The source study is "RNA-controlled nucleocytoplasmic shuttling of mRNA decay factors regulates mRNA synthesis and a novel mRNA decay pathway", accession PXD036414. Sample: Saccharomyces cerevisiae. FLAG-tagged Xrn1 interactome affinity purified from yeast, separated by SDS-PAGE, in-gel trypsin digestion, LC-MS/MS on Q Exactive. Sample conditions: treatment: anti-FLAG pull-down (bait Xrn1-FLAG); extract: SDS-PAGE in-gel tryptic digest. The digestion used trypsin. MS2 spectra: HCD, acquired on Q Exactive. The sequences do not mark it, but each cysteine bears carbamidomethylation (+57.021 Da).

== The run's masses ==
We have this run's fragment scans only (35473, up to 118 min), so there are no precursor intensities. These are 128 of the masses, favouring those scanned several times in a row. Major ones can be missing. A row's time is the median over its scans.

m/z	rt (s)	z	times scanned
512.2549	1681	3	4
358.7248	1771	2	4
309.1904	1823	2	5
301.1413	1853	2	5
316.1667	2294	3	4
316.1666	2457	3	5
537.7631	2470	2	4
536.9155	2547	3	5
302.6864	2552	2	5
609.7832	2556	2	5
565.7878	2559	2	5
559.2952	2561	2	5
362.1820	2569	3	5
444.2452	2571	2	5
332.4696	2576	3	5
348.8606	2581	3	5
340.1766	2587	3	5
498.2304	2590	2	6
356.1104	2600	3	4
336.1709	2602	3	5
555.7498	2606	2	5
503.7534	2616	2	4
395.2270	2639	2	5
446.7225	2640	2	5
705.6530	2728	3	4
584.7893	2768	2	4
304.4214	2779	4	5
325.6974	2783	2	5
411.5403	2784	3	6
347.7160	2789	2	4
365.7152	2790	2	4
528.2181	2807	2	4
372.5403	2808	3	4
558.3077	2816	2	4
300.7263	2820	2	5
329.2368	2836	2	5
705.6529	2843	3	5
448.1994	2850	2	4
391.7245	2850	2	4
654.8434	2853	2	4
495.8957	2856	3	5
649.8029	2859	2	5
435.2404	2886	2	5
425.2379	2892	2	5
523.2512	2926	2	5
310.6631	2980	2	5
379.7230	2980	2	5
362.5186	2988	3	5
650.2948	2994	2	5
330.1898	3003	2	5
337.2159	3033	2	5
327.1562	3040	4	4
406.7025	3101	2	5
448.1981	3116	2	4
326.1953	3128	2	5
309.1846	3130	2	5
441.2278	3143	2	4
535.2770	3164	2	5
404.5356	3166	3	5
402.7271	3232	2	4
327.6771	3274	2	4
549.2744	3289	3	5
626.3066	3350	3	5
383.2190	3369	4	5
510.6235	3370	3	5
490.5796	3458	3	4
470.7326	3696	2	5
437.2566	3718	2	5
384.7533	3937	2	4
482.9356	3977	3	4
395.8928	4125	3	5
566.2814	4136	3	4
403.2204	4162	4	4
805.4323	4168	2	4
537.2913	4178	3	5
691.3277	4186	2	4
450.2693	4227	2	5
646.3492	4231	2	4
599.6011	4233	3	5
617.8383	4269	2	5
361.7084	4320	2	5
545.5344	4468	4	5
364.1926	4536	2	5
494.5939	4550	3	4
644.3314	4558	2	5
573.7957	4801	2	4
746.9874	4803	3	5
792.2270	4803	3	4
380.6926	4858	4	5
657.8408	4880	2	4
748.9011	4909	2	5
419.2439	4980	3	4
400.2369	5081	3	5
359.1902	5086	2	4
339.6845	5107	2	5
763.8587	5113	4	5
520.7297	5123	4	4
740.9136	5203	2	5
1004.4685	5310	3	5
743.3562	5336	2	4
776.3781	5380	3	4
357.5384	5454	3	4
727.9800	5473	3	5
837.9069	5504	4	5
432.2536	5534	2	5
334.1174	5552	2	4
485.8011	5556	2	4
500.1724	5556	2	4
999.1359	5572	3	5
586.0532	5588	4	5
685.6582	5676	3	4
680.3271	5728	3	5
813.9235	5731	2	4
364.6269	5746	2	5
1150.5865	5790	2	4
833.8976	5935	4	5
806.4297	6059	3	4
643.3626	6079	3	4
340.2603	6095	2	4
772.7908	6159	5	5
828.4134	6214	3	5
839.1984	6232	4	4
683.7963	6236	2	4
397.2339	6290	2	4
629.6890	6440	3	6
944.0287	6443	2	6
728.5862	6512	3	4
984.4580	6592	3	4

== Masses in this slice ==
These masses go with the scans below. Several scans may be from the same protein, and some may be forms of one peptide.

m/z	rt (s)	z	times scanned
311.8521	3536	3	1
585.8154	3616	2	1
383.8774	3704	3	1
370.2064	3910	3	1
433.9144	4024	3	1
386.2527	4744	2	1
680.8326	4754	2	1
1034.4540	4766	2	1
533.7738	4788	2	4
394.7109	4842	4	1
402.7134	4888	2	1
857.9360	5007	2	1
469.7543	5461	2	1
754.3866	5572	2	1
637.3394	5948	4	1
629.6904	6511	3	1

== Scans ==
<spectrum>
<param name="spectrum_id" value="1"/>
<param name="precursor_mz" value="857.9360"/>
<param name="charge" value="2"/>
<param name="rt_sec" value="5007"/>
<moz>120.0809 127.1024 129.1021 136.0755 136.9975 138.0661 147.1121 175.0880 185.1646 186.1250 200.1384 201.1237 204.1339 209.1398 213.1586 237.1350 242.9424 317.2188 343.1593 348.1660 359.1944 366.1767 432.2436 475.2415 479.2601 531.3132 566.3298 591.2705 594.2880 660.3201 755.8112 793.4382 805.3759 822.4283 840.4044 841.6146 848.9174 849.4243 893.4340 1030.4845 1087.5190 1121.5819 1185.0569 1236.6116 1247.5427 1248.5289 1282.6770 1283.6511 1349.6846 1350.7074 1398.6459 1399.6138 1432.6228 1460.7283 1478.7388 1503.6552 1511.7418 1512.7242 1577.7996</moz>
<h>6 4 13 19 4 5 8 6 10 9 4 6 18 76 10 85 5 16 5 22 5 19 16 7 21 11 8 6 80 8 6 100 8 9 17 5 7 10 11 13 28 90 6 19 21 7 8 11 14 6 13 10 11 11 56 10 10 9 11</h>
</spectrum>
Likeliest peptide: HVELDPTTYQVDLGK (0.99)
From: Sphingosine-1-phosphate lyase (DPL1, Q05567)
Fragment assignments: {"y1-H2O": 129.1021, "immonium Y": 136.0755, "y1": 147.1121, "y2-H2O": 186.1250, "y2": 204.1339, "a2": 209.1398, "b2": 237.1350, "y3": 317.2188, "internal QVD": 343.1593, "b3-H2O": 348.1660, "b3": 366.1767, "y4": 432.2436, "b4": 479.2601, "y5": 531.3132, "b5": 594.2880, "y7": 822.4283, "p-H2O(2+)": 848.9174, "p-NH3(2+)": 849.4243, "b8": 893.4340, "y10": 1121.5819, "y11": 1236.6116, "y12": 1349.6846, "b12": 1398.6459, "y13-H2O": 1460.7283, "y13": 1478.7388, "b13": 1511.7418, "y14": 1577.7996}

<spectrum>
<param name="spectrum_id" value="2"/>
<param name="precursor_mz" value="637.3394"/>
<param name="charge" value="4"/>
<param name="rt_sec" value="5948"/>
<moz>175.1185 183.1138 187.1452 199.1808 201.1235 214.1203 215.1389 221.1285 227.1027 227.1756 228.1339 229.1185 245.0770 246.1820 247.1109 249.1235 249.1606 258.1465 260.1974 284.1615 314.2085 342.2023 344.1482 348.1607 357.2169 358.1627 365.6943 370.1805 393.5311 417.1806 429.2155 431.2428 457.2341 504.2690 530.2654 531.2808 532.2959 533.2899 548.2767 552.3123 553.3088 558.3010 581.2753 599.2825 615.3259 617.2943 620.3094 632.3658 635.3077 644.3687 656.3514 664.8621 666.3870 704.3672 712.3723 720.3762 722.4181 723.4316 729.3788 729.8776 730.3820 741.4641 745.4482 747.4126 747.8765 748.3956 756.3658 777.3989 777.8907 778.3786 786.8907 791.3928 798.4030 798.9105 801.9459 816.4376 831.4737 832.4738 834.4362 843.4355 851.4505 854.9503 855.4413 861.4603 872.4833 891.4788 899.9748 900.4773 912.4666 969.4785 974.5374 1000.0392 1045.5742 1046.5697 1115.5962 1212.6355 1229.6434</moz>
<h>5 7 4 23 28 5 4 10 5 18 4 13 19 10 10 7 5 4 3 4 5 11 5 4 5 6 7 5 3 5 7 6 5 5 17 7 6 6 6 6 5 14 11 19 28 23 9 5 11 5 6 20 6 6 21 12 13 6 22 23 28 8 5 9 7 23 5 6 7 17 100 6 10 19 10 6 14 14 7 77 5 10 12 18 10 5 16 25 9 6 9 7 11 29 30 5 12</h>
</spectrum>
Likeliest peptide: VM(+15.99)TSISILLDEVNPEEKKEEVK (0.99)
From: Coatomer subunit beta (SEC26, P41810)
Fragment assignments: {"b2-CH4SO": 183.1138, "internal IL-CO": 199.1808, "internal SI": 201.1235, "internal VN": 214.1203, "internal PE": 227.1027, "internal IL": 227.1756, "internal LD": 229.1185, "internal DE": 245.0770, "y2": 246.1820, "b2": 247.1109, "internal EK": 258.1465, "b3-CH4SO": 284.1615, "internal ISI": 314.2085, "internal LLD": 342.2023, "internal DEV": 344.1482, "b3": 348.1607, "y3-H2O": 357.2169, "internal LDE": 358.1627, "b4-H2O": 417.1806, "internal LDEV": 457.2341, "y4": 504.2690, "b5-H2O": 530.2654, "b5": 548.2767, "y9(2+)": 558.3010, "y10(2+)": 615.3259, "b6-H2O": 617.2943, "y5": 632.3658, "b6": 635.3077, "y11-NH3(2+)": 656.3514, "y11(2+)": 664.8621, "y12-H2O(2+)": 720.3762, "y12(2+)": 729.3788, "y12(2+) 13C": 729.8776, "b7-H2O": 730.3820, "b7": 748.3956, "y13-H2O(2+)": 777.8907, "y13-NH3(2+)": 778.3786, "y13(2+)": 786.8907, "y21(3+)": 816.4376, "y14-H2O(2+)": 834.4362, "y14(2+)": 843.4355, "y7-NH3": 872.4833, "y15-NH3(2+)": 891.4788, "y15(2+)": 899.9748, "y15(2+) 13C": 900.4773, "y17(2+)": 1000.0392, "y9": 1115.5962, "y10": 1229.6434}

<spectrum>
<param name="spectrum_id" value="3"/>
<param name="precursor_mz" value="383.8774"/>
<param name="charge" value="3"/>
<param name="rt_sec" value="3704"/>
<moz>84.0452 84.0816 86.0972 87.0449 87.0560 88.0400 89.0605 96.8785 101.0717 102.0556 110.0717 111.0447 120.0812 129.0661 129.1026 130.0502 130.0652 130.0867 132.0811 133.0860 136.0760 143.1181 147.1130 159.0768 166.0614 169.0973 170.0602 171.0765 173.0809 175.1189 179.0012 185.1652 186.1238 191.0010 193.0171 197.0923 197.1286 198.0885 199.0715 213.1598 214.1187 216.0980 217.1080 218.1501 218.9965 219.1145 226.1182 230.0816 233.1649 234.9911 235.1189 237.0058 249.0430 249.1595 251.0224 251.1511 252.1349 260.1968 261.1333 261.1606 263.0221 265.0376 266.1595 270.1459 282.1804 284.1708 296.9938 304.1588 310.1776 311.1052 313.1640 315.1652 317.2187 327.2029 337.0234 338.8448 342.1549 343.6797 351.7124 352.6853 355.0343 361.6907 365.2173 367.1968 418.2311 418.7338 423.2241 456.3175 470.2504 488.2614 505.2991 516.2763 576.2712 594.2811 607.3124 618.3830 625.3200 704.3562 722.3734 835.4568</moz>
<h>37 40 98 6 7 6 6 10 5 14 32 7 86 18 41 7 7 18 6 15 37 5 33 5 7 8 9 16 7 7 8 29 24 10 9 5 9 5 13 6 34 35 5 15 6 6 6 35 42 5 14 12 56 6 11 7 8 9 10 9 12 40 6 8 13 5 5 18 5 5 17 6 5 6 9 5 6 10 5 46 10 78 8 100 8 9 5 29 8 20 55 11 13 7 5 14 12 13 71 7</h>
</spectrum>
Likeliest peptide: TNVIPHGFHK (0.99)
From: Coatomer subunit beta (SEC26, P41810)
Fragment assignments: {"immonium K-NH3": 84.0816, "immonium L/I": 86.0972, "immonium N": 87.0560, "immonium H": 110.0717, "immonium F": 120.0812, "y1-H2O": 129.1026, "y1-NH3": 130.0867, "y1": 147.1130, "b2-H2O": 198.0885, "b2-NH3": 199.0715, "b2": 216.0980, "y2-H2O": 266.1595, "y2": 284.1708, "y5(2+)": 313.1640, "b3": 315.1652, "internal NVI": 327.2029, "internal HGF": 342.1549, "y6(2+)": 361.6907, "y7(2+)": 418.2311, "y7(2+) 13C": 418.7338, "y4-H2O": 470.2504, "y4": 488.2614, "y9-NH3(2+)": 516.2763, "internal PHGFH": 576.2712, "y5": 625.3200, "y6": 722.3734, "y7": 835.4568}

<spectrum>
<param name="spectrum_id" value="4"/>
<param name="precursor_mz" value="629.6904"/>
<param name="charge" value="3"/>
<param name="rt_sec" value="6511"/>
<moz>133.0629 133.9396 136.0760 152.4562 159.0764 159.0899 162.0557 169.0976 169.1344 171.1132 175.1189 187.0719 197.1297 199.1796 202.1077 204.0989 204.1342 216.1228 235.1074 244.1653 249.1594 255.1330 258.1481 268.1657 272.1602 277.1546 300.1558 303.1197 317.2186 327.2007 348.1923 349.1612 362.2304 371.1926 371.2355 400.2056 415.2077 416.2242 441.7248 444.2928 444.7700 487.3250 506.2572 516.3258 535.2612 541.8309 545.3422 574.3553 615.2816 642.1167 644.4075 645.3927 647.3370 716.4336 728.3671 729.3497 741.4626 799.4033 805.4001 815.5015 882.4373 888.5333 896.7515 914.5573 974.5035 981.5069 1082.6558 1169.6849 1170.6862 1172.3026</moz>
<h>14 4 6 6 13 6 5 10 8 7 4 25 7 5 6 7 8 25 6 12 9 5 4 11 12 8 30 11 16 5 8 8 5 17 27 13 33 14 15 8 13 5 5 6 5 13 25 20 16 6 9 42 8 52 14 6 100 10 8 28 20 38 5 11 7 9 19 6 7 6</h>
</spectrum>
Likeliest peptide: DALAYLASPAVVAASAVLGK (0.99)
From: Homoaconitase, mitochondrial (LYS4, P49367)
Fragment assignments: {"immonium Y": 136.0760, "a2": 159.0764, "b2": 187.0719, "y2": 204.1342, "y5(2+)": 244.1653, "a3": 272.1602, "b3": 300.1558, "y3": 317.2186, "internal LAY": 348.1923, "b4": 371.1926, "y5": 487.3250, "y12(2+)": 541.8309, "y6": 574.3553, "y7": 645.3927, "b6": 647.3370, "y8": 716.4336, "b8": 805.4001, "y9": 815.5015, "y10": 914.5573, "y12": 1082.6558, "y13": 1169.6849, "y13 13C": 1170.6862}
Probably mixed in: IGPM(+15.99)EAIATVFPVTGLVR (3+, m/z 629.69): b2 171.1132, y1 175.1189, b3 268.1657, y4 444.2928, y5 545.3422, b6 615.2816, y6 644.4075, b7 728.3671, y7 741.4626, b8 799.4033, y8 888.5333

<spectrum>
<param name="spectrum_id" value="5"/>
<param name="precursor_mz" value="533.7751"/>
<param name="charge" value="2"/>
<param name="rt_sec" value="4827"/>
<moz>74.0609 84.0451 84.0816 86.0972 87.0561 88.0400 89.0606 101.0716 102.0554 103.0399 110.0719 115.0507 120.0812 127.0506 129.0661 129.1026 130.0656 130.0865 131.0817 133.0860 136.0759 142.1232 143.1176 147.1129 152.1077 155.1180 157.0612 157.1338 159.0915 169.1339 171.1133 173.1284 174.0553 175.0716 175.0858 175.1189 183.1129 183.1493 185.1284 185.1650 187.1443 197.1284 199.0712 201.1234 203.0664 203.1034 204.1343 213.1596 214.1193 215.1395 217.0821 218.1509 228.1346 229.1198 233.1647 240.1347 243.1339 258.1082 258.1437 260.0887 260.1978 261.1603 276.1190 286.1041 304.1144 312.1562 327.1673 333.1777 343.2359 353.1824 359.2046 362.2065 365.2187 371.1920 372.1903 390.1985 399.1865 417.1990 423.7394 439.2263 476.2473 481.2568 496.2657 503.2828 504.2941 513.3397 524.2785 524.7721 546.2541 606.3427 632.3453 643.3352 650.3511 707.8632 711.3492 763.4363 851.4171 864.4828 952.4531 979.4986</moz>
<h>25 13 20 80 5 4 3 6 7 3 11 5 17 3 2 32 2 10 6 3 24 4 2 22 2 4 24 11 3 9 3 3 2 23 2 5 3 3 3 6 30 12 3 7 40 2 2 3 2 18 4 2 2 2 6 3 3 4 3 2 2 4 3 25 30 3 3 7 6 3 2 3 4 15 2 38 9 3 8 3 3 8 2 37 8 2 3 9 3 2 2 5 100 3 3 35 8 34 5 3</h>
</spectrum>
Likeliest peptide: SDTLFLGGEK (0.99)
From: T-complex protein 1 subunit alpha (TCP1, P12612)
Fragment assignments: {"immonium T": 74.0609, "immonium E-H2O": 84.0451, "immonium K-NH3": 84.0816, "immonium L/I": 86.0972, "internal GG-CO": 87.0561, "immonium D": 88.0400, "immonium E": 102.0554, "internal GG": 115.0507, "immonium F": 120.0812, "y1-H2O": 129.1026, "y1-NH3": 130.0865, "internal LG-CO": 143.1176, "y1": 147.1129, "internal LG": 171.1133, "a2": 175.0716, "internal TL-CO": 187.1443, "internal TL-H2O": 197.1284, "internal DT-H2O": 199.0712, "b2": 203.0664, "internal TL": 215.1395, "internal DT": 217.0821, "internal LGG": 228.1346, "internal LF-CO": 233.1647, "y2-H2O": 258.1437, "internal LF": 261.1603, "a3": 276.1190, "b3-H2O": 286.1041, "b3": 304.1144, "y3": 333.1777, "internal TLF": 362.2065, "y4-H2O": 372.1903, "y4": 390.1985, "b4-H2O": 399.1865, "b4": 417.1990, "y8-H2O(2+)": 423.7394, "y9-H2O(2+)": 481.2568, "y5": 503.2828, "p-H2O(2+)": 524.7721, "b5-H2O": 546.2541, "y6-H2O": 632.3453, "y6": 650.3511, "y7": 763.4363, "y8": 864.4828}

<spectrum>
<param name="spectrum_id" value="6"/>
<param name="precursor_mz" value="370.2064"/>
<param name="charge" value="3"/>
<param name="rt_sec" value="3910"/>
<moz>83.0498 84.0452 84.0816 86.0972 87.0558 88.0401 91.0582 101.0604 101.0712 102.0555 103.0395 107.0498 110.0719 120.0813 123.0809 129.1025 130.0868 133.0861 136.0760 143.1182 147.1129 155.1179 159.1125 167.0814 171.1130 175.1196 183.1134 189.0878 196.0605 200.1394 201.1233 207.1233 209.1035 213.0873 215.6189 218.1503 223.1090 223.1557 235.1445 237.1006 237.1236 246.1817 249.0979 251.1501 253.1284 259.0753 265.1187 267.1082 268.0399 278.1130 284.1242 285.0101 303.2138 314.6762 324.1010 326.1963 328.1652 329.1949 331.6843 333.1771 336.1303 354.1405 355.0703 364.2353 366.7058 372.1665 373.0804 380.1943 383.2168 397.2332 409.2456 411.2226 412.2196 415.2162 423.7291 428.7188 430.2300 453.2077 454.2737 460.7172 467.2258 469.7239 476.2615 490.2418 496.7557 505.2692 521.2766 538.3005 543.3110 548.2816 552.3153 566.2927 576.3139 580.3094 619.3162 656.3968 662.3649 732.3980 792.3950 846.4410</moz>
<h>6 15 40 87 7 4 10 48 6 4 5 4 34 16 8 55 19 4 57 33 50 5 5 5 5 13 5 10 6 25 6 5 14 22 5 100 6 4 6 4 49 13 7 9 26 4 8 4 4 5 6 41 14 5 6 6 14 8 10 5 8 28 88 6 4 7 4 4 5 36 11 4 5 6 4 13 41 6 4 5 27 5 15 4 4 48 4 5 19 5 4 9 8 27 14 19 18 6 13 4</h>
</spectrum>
Likeliest peptide: VSEHLLPDAK (0.99)
From: Coatomer subunit beta (SEC26, P41810)
Fragment assignments: {"immonium E-H2O": 84.0452, "immonium K-NH3": 84.0816, "immonium L/I": 86.0972, "immonium D": 88.0401, "immonium E": 102.0555, "immonium H": 110.0719, "y1-H2O": 129.1025, "y1-NH3": 130.0868, "y1": 147.1129, "a2": 159.1125, "y2-H2O": 200.1394, "y2-NH3": 201.1233, "y4(2+)": 215.6189, "y2": 218.1503, "internal PDA": 284.1242, "y3": 333.1771, "internal SEH-H2O": 336.1303, "internal SEH": 354.1405, "internal HLL": 364.2353, "internal EHL": 380.1943, "y7(2+)": 397.2332, "y4-H2O": 412.2196, "y4": 430.2300, "b4": 453.2077, "internal SEHL": 467.2258, "y9-NH3(2+)": 496.7557, "y9(2+)": 505.2692, "a5": 538.3005, "y5": 543.3110, "b5-H2O": 548.2816, "b5": 566.2927, "y6": 656.3968}

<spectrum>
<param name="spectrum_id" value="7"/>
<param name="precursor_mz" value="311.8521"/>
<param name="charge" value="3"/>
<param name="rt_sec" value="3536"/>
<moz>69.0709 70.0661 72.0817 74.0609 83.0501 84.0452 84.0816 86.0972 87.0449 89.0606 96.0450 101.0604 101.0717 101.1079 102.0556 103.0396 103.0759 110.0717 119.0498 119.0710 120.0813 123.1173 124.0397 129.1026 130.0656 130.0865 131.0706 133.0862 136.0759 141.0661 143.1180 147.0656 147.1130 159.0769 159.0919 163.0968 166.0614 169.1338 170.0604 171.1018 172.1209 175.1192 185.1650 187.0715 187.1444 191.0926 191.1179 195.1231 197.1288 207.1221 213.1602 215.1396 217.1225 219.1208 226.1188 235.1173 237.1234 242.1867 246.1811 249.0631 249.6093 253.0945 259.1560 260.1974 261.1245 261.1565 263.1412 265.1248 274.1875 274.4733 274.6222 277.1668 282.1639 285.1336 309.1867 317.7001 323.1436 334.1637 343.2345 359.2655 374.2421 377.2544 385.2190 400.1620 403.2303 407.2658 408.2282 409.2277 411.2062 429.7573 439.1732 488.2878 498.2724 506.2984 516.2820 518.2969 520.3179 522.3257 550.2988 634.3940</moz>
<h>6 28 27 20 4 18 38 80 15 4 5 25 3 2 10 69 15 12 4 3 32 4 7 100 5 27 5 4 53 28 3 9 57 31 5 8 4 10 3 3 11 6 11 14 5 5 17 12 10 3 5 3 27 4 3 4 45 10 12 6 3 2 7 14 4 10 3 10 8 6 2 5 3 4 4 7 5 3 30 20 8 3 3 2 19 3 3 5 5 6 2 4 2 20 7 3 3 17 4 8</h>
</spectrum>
Likeliest peptide: GEIKYPVK (0.99)
From: T-complex protein 1 subunit alpha (TCP1, P12612)
Fragment assignments: {"immonium P": 70.0661, "immonium V": 72.0817, "y1(2+)": 74.0609, "immonium E-H2O": 84.0452, "immonium K-NH3": 84.0816, "immonium L/I": 86.0972, "immonium K": 101.1079, "immonium E": 102.0556, "y1-H2O": 129.1026, "y1-NH3": 130.0865, "immonium Y": 136.0759, "y1": 147.1130, "a2": 159.0769, "y3(2+)": 172.1209, "b2": 187.0715, "y2": 246.1811, "y5-NH3(2+)": 309.1867, "y5(2+)": 317.7001, "y3": 343.2345, "y6(2+)": 374.2421, "b7-H2O(2+)": 385.2190, "y7-H2O(2+)": 429.7573, "y4-H2O": 488.2878, "y4": 506.2984, "y5": 634.3940}

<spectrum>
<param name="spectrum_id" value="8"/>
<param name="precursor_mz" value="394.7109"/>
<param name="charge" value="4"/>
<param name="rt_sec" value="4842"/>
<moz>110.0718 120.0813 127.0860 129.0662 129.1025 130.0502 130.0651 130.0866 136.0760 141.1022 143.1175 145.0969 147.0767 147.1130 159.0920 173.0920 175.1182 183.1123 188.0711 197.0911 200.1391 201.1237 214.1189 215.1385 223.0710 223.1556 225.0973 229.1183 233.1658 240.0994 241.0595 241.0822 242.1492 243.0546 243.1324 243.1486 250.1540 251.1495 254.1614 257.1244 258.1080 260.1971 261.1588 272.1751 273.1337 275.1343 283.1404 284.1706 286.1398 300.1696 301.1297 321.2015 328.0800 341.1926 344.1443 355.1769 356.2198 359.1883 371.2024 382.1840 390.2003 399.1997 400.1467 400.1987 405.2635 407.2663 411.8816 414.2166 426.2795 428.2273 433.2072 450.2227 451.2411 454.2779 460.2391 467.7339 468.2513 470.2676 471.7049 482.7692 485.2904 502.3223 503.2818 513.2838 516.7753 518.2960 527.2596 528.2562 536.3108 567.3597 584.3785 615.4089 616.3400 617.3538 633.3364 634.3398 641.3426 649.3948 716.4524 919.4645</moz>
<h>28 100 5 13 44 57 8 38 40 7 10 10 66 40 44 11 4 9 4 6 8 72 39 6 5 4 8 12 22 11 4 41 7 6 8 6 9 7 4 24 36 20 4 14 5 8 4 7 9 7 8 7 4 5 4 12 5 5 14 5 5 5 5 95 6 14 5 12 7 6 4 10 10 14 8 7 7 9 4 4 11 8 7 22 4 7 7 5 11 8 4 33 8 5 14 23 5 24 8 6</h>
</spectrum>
Likeliest peptide: QERIEM(+15.99)RDELLK (0.65)
From: ATP-dependent permease PDR11 (PDR11, P40550), if the peptide is right
Fragment assignments: {"y1-H2O": 129.1025, "y1-NH3": 130.0866, "y1": 147.1130, "b2-H2O": 240.0994, "b2-NH3": 241.0822, "y4-NH3(2+)": 243.1486, "b2": 258.1080, "y2": 260.1971, "y5-H2O(2+)": 300.1696, "p-H2O(4+)": 390.2003, "b3": 414.2166, "y4-NH3": 485.2904, "y4": 502.3223, "y5": 617.3538}

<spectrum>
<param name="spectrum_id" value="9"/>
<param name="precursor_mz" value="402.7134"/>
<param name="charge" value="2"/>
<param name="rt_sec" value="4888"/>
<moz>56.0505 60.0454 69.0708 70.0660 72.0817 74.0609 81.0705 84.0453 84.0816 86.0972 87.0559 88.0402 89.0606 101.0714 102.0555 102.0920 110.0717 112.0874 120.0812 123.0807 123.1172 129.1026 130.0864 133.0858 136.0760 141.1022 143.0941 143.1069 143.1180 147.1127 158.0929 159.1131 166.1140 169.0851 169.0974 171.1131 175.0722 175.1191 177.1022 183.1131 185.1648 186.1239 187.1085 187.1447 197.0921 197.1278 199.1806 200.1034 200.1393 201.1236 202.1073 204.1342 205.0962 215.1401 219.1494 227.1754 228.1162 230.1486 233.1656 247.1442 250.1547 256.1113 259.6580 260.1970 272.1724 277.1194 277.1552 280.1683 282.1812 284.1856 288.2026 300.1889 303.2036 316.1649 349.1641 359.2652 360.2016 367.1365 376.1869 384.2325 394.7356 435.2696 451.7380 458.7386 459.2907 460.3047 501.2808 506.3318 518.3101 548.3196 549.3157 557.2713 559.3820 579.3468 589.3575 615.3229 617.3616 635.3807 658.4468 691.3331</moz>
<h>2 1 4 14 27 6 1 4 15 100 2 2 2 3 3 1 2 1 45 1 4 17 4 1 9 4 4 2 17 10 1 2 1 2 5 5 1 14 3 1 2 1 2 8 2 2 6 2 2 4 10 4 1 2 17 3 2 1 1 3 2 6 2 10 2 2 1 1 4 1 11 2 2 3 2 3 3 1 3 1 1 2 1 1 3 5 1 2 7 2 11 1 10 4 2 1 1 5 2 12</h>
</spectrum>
Likeliest peptide: unassigned

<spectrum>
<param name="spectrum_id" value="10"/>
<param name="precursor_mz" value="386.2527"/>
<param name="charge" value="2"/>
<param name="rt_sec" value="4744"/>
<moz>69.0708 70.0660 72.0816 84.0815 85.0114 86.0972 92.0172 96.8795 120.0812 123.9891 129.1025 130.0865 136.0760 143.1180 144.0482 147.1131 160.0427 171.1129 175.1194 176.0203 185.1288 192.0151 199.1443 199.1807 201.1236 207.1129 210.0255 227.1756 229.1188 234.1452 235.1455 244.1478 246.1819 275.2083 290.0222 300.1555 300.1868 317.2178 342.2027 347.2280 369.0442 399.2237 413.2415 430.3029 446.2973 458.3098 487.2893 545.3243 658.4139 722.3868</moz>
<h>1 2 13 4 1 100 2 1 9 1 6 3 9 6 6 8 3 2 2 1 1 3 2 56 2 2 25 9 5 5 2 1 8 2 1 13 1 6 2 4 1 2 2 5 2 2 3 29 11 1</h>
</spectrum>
Likeliest peptide: LIDLAVK (0.99)
From: Coatomer subunit beta (SEC26, P41810)
Fragment assignments: {"immonium V": 72.0816, "immonium K-NH3": 84.0815, "immonium L/I": 86.0972, "y1-H2O": 129.1025, "y1-NH3": 130.0865, "internal AV-CO": 143.1180, "y1": 147.1131, "internal AV": 171.1129, "internal LA": 185.1288, "a2": 199.1807, "internal ID-CO": 201.1236, "b2": 227.1756, "internal ID": 229.1188, "y2": 246.1819, "internal DLA": 300.1555, "y3": 317.2178, "b3": 342.2027, "internal DLAV": 399.2237, "internal IDLA": 413.2415, "y4": 430.3029, "y5": 545.3243, "y6": 658.4139}

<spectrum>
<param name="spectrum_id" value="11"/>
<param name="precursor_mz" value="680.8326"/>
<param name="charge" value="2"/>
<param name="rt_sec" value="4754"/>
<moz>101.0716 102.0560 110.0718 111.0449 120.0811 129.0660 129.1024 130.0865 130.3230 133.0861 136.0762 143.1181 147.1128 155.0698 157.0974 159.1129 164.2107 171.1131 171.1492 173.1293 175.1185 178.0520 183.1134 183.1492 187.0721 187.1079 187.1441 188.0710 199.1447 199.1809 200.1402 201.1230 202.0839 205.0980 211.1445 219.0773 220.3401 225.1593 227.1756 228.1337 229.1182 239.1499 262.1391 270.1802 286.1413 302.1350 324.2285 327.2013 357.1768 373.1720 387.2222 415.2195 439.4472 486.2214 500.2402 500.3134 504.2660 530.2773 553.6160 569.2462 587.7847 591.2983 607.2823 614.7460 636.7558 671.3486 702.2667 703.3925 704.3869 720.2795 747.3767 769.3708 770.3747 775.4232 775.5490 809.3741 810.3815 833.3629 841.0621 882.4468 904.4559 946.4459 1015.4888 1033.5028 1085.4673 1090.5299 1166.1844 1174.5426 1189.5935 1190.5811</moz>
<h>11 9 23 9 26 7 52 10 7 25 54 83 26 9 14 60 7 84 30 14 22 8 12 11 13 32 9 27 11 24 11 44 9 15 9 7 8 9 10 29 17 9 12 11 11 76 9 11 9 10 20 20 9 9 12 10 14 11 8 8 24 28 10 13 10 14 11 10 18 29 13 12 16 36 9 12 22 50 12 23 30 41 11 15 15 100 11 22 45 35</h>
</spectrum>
Likeliest peptide: SVDILLEM(+15.99)CHK (0.99)
From: T-complex protein 1 subunit delta (CCT4, P39078)
Fragment assignments: {"immonium E": 102.0560, "immonium H": 110.0718, "y1-H2O": 129.1024, "y1-NH3": 130.0865, "y1": 147.1128, "a2": 159.1129, "b2": 187.1079, "b3": 302.1350, "a4": 387.2222, "b4": 415.2195, "y9(2+)": 587.7847, "y5-H2O": 702.2667, "y5": 720.2795, "y6-CH4SO": 769.3708, "y6": 833.3629, "y7-CH4SO": 882.4468, "y7": 946.4459}

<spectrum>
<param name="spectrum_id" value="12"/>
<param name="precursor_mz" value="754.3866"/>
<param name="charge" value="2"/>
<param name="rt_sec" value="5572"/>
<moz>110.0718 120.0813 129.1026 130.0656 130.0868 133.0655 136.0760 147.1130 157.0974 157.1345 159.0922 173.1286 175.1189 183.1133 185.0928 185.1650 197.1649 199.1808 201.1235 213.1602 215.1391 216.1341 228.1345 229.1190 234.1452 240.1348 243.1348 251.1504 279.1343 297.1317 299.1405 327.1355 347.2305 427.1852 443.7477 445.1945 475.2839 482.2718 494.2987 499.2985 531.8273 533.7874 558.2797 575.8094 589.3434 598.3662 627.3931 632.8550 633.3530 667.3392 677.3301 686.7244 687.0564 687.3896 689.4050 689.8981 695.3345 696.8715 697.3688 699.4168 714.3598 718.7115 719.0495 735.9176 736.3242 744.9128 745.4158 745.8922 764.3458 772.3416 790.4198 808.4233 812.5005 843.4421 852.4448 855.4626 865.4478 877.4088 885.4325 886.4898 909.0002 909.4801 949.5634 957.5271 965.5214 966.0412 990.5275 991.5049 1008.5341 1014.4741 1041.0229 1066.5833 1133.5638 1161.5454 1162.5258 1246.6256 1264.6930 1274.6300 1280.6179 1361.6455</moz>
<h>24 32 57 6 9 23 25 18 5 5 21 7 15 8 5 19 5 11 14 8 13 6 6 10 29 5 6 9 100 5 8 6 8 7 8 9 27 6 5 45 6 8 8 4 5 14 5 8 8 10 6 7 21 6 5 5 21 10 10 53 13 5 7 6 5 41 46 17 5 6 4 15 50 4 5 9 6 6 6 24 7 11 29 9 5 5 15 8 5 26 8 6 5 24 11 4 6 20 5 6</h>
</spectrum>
Likeliest peptide: DIEREEIEFLSK (0.99)
From: T-complex protein 1 subunit delta (CCT4, P39078)
Fragment assignments: {"immonium F": 120.0813, "y1-H2O": 129.1026, "y1-NH3": 130.0868, "y1": 147.1130, "a2": 201.1235, "y2-H2O": 216.1341, "b2": 229.1190, "y2": 234.1452, "y3": 347.2305, "y4": 494.2987, "y9(2+)": 575.8094, "y11(2+)": 696.8715, "y11(2+) 13C": 697.3688, "b6": 772.3416, "b7": 885.4325, "b8": 1014.4741, "b9": 1161.5454, "a10": 1246.6256, "b10": 1274.6300}
Probably mixed in: ELSDLHLTVPNLR (2+, m/z 753.92): y1 175.1189, b2 243.1348, b4 445.1945, y4 499.2985, b5 558.2797, y5 598.3662, b6 695.3345, y6 699.4168, b7 808.4233, y7 812.5005, y8 949.5634, b9 1008.5341

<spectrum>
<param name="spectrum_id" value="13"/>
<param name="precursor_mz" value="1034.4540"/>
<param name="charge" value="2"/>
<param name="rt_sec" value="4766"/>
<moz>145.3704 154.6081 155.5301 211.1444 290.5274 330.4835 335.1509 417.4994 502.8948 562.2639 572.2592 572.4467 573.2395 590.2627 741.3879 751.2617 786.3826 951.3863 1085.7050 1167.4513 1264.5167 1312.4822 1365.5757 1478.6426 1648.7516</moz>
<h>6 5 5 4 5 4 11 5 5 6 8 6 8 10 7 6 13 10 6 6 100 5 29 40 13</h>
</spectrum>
Likeliest peptide: GTNM(+15.99)GILTPSESLGEDDCR (0.90)
From: Coatomer subunit beta (SEC26, P41810)
Fragment assignments: {"y2": 335.1509, "a6": 562.2639, "b6-NH3": 573.2395, "b6": 590.2627, "y6": 751.2617, "b8-H2O": 786.3826, "y8": 951.3863, "y10": 1167.4513, "y11": 1264.5167, "y12": 1365.5757, "y13": 1478.6426, "y15": 1648.7516}

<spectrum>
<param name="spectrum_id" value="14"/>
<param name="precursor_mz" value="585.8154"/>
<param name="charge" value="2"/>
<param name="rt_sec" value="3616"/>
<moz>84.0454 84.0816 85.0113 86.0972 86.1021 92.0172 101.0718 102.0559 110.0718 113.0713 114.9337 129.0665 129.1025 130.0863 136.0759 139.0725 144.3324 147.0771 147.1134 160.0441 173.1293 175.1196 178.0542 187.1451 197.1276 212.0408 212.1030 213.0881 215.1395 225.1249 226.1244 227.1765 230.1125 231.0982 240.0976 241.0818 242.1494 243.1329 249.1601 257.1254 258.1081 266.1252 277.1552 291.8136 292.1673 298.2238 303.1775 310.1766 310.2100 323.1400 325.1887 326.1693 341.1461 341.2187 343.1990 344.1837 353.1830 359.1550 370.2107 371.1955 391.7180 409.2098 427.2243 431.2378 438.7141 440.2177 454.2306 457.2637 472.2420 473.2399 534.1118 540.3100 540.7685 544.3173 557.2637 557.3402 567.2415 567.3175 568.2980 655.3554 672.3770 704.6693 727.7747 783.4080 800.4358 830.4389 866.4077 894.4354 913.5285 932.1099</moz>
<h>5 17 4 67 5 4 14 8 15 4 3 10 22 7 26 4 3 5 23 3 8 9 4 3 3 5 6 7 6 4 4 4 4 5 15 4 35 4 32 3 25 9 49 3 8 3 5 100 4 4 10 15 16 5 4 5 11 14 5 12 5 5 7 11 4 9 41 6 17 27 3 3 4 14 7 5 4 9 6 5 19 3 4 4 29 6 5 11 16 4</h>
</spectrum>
Likeliest peptide: EQIQQLQQR (0.99)
From: SAGA complex subunit SPT20 (SPT20, P50875)
Fragment assignments: {"immonium E-H2O": 84.0454, "immonium L/I": 86.0972, "immonium Q": 101.0718, "a1": 102.0559, "y1": 175.1196, "a2": 230.1125, "b2-H2O": 240.0976, "b2-NH3": 241.0818, "b2": 258.1081, "y2": 303.1775, "a3": 343.1990, "b3-H2O": 353.1830, "internal QIQ": 370.2107, "b3": 371.1955, "y3": 431.2378, "y7(2+)": 457.2637, "y4": 544.3173, "y5-NH3": 655.3554, "y5": 672.3770, "y6-NH3": 783.4080, "y6": 800.4358, "y7": 913.5285}

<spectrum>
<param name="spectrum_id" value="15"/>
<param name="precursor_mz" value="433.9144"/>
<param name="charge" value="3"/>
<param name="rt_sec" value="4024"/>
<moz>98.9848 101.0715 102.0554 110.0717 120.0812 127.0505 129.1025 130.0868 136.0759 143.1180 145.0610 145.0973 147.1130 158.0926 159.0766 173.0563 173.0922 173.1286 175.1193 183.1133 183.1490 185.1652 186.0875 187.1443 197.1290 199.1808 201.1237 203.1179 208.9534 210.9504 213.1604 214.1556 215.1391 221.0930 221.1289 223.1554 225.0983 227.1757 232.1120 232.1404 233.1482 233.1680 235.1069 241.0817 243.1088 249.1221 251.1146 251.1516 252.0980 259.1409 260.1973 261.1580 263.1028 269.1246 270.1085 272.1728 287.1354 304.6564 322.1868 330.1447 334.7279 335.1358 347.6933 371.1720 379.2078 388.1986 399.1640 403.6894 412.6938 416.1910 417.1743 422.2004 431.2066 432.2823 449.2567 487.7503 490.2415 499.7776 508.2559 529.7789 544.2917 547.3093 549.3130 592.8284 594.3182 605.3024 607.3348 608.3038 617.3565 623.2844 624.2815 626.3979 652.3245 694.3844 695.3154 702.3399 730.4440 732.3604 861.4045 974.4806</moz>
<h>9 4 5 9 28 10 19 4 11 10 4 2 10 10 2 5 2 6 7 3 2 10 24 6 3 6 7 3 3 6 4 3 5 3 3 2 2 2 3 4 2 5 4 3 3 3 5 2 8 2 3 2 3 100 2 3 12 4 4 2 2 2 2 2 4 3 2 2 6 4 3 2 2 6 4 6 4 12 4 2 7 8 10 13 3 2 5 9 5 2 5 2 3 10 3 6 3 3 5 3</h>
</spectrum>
Likeliest peptide: IVLIEDKNEAR (0.90)
From: Structural maintenance of chromosomes protein 6 (SMC6, Q12749)
Fragment assignments: {"immonium E": 102.0554, "y1-NH3": 158.0926, "y1": 175.1193, "a2": 185.1652, "b2": 213.1604, "y7-H2O(2+)": 422.2004, "y7(2+)": 431.2066, "y8(2+)": 487.7503, "y9(2+)": 544.2917, "y6": 732.3604, "y7": 861.4045, "y8": 974.4806}

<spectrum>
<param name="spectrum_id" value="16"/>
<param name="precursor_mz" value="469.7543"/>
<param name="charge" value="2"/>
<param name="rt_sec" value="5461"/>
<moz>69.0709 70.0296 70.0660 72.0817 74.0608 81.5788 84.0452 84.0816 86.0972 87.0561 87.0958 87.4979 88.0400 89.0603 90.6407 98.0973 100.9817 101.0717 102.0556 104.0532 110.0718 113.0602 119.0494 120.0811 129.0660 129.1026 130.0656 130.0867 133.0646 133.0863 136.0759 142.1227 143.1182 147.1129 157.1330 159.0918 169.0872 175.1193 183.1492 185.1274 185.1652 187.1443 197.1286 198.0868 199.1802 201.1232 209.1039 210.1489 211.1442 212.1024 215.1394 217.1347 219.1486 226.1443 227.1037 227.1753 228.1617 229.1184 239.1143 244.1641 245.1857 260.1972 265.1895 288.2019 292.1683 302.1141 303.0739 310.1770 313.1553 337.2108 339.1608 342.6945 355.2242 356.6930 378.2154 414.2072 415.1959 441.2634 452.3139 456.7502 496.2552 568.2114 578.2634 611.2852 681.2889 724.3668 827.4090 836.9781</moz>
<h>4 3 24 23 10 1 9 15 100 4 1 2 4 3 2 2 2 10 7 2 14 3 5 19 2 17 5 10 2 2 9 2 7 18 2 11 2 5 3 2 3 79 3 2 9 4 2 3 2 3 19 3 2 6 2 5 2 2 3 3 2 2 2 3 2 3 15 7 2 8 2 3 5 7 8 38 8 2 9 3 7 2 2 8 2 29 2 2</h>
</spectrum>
Likeliest peptide: TLIDWYK (0.99)
From: Homoaconitase, mitochondrial (LYS4, P49367)
Fragment assignments: {"a1": 74.0608, "immonium K-NH3": 84.0816, "immonium L/I": 86.0972, "immonium D": 88.0400, "y1-H2O": 129.1026, "y1-NH3": 130.0867, "immonium Y": 136.0759, "y1": 147.1129, "immonium W": 159.0918, "a2": 187.1443, "b2-H2O": 197.1286, "internal LI-CO": 199.1802, "internal ID-CO": 201.1232, "b2": 215.1394, "internal LI": 227.1753, "internal ID": 229.1184, "y2-H2O": 292.1683, "internal DW": 302.1141, "y2": 310.1770, "internal IDW": 415.1959, "y3": 496.2552, "internal IDWY": 578.2634, "y4": 611.2852, "y5": 724.3668}

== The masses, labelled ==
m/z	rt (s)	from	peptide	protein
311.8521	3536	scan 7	GEIKYPVK	TCP1
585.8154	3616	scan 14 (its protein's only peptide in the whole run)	EQIQQLQQR	SPT20 (rests on one peptide)
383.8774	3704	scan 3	TNVIPHGFHK	SEC26
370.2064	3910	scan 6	VSEHLLPDAK	SEC26
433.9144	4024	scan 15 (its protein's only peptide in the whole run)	IVLIEDKNEAR	SMC6 (rests on one peptide)
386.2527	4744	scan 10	LIDLAVK	SEC26
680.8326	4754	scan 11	SVDILLEM(+15.99)CHK	CCT4
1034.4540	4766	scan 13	GTNM(+15.99)GILTPSESLGEDDCR	SEC26
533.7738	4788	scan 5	SDTLFLGGEK	TCP1
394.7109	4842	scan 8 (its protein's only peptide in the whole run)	QERIEM(+15.99)RDELLK (uncertain)	PDR11, if the peptide is right (rests on one peptide)
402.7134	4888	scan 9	no label	-
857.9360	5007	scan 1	HVELDPTTYQVDLGK	DPL1
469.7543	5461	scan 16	TLIDWYK	LYS4
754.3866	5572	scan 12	DIEREEIEFLSK	CCT4
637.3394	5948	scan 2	VM(+15.99)TSISILLDEVNPEEKKEEVK	SEC26
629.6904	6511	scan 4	DALAYLASPAVVAASAVLGK	LYS4

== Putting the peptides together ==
- Scans 2, 3, 6, 10 and 13: 5 peptides of Coatomer subunit beta (SEC26, P41810). These scans cover residues 167-176, 288-294, 623-644, 792-801 and 888-906 of its 973 residues.
- Scans 4 and 16: 2 peptides of Homoaconitase, mitochondrial (LYS4, P49367). These scans cover residues 252-258 and 440-459 of its 693 residues.
- Scans 5 and 7: 2 peptides of T-complex protein 1 subunit alpha (TCP1, P12612). These scans cover residues 10-19 and 194-201 of its 559 residues.
- Scans 11 and 12: 2 peptides of T-complex protein 1 subunit delta (CCT4, P39078). These scans cover residues 131-141 and 315-326 of its 528 residues.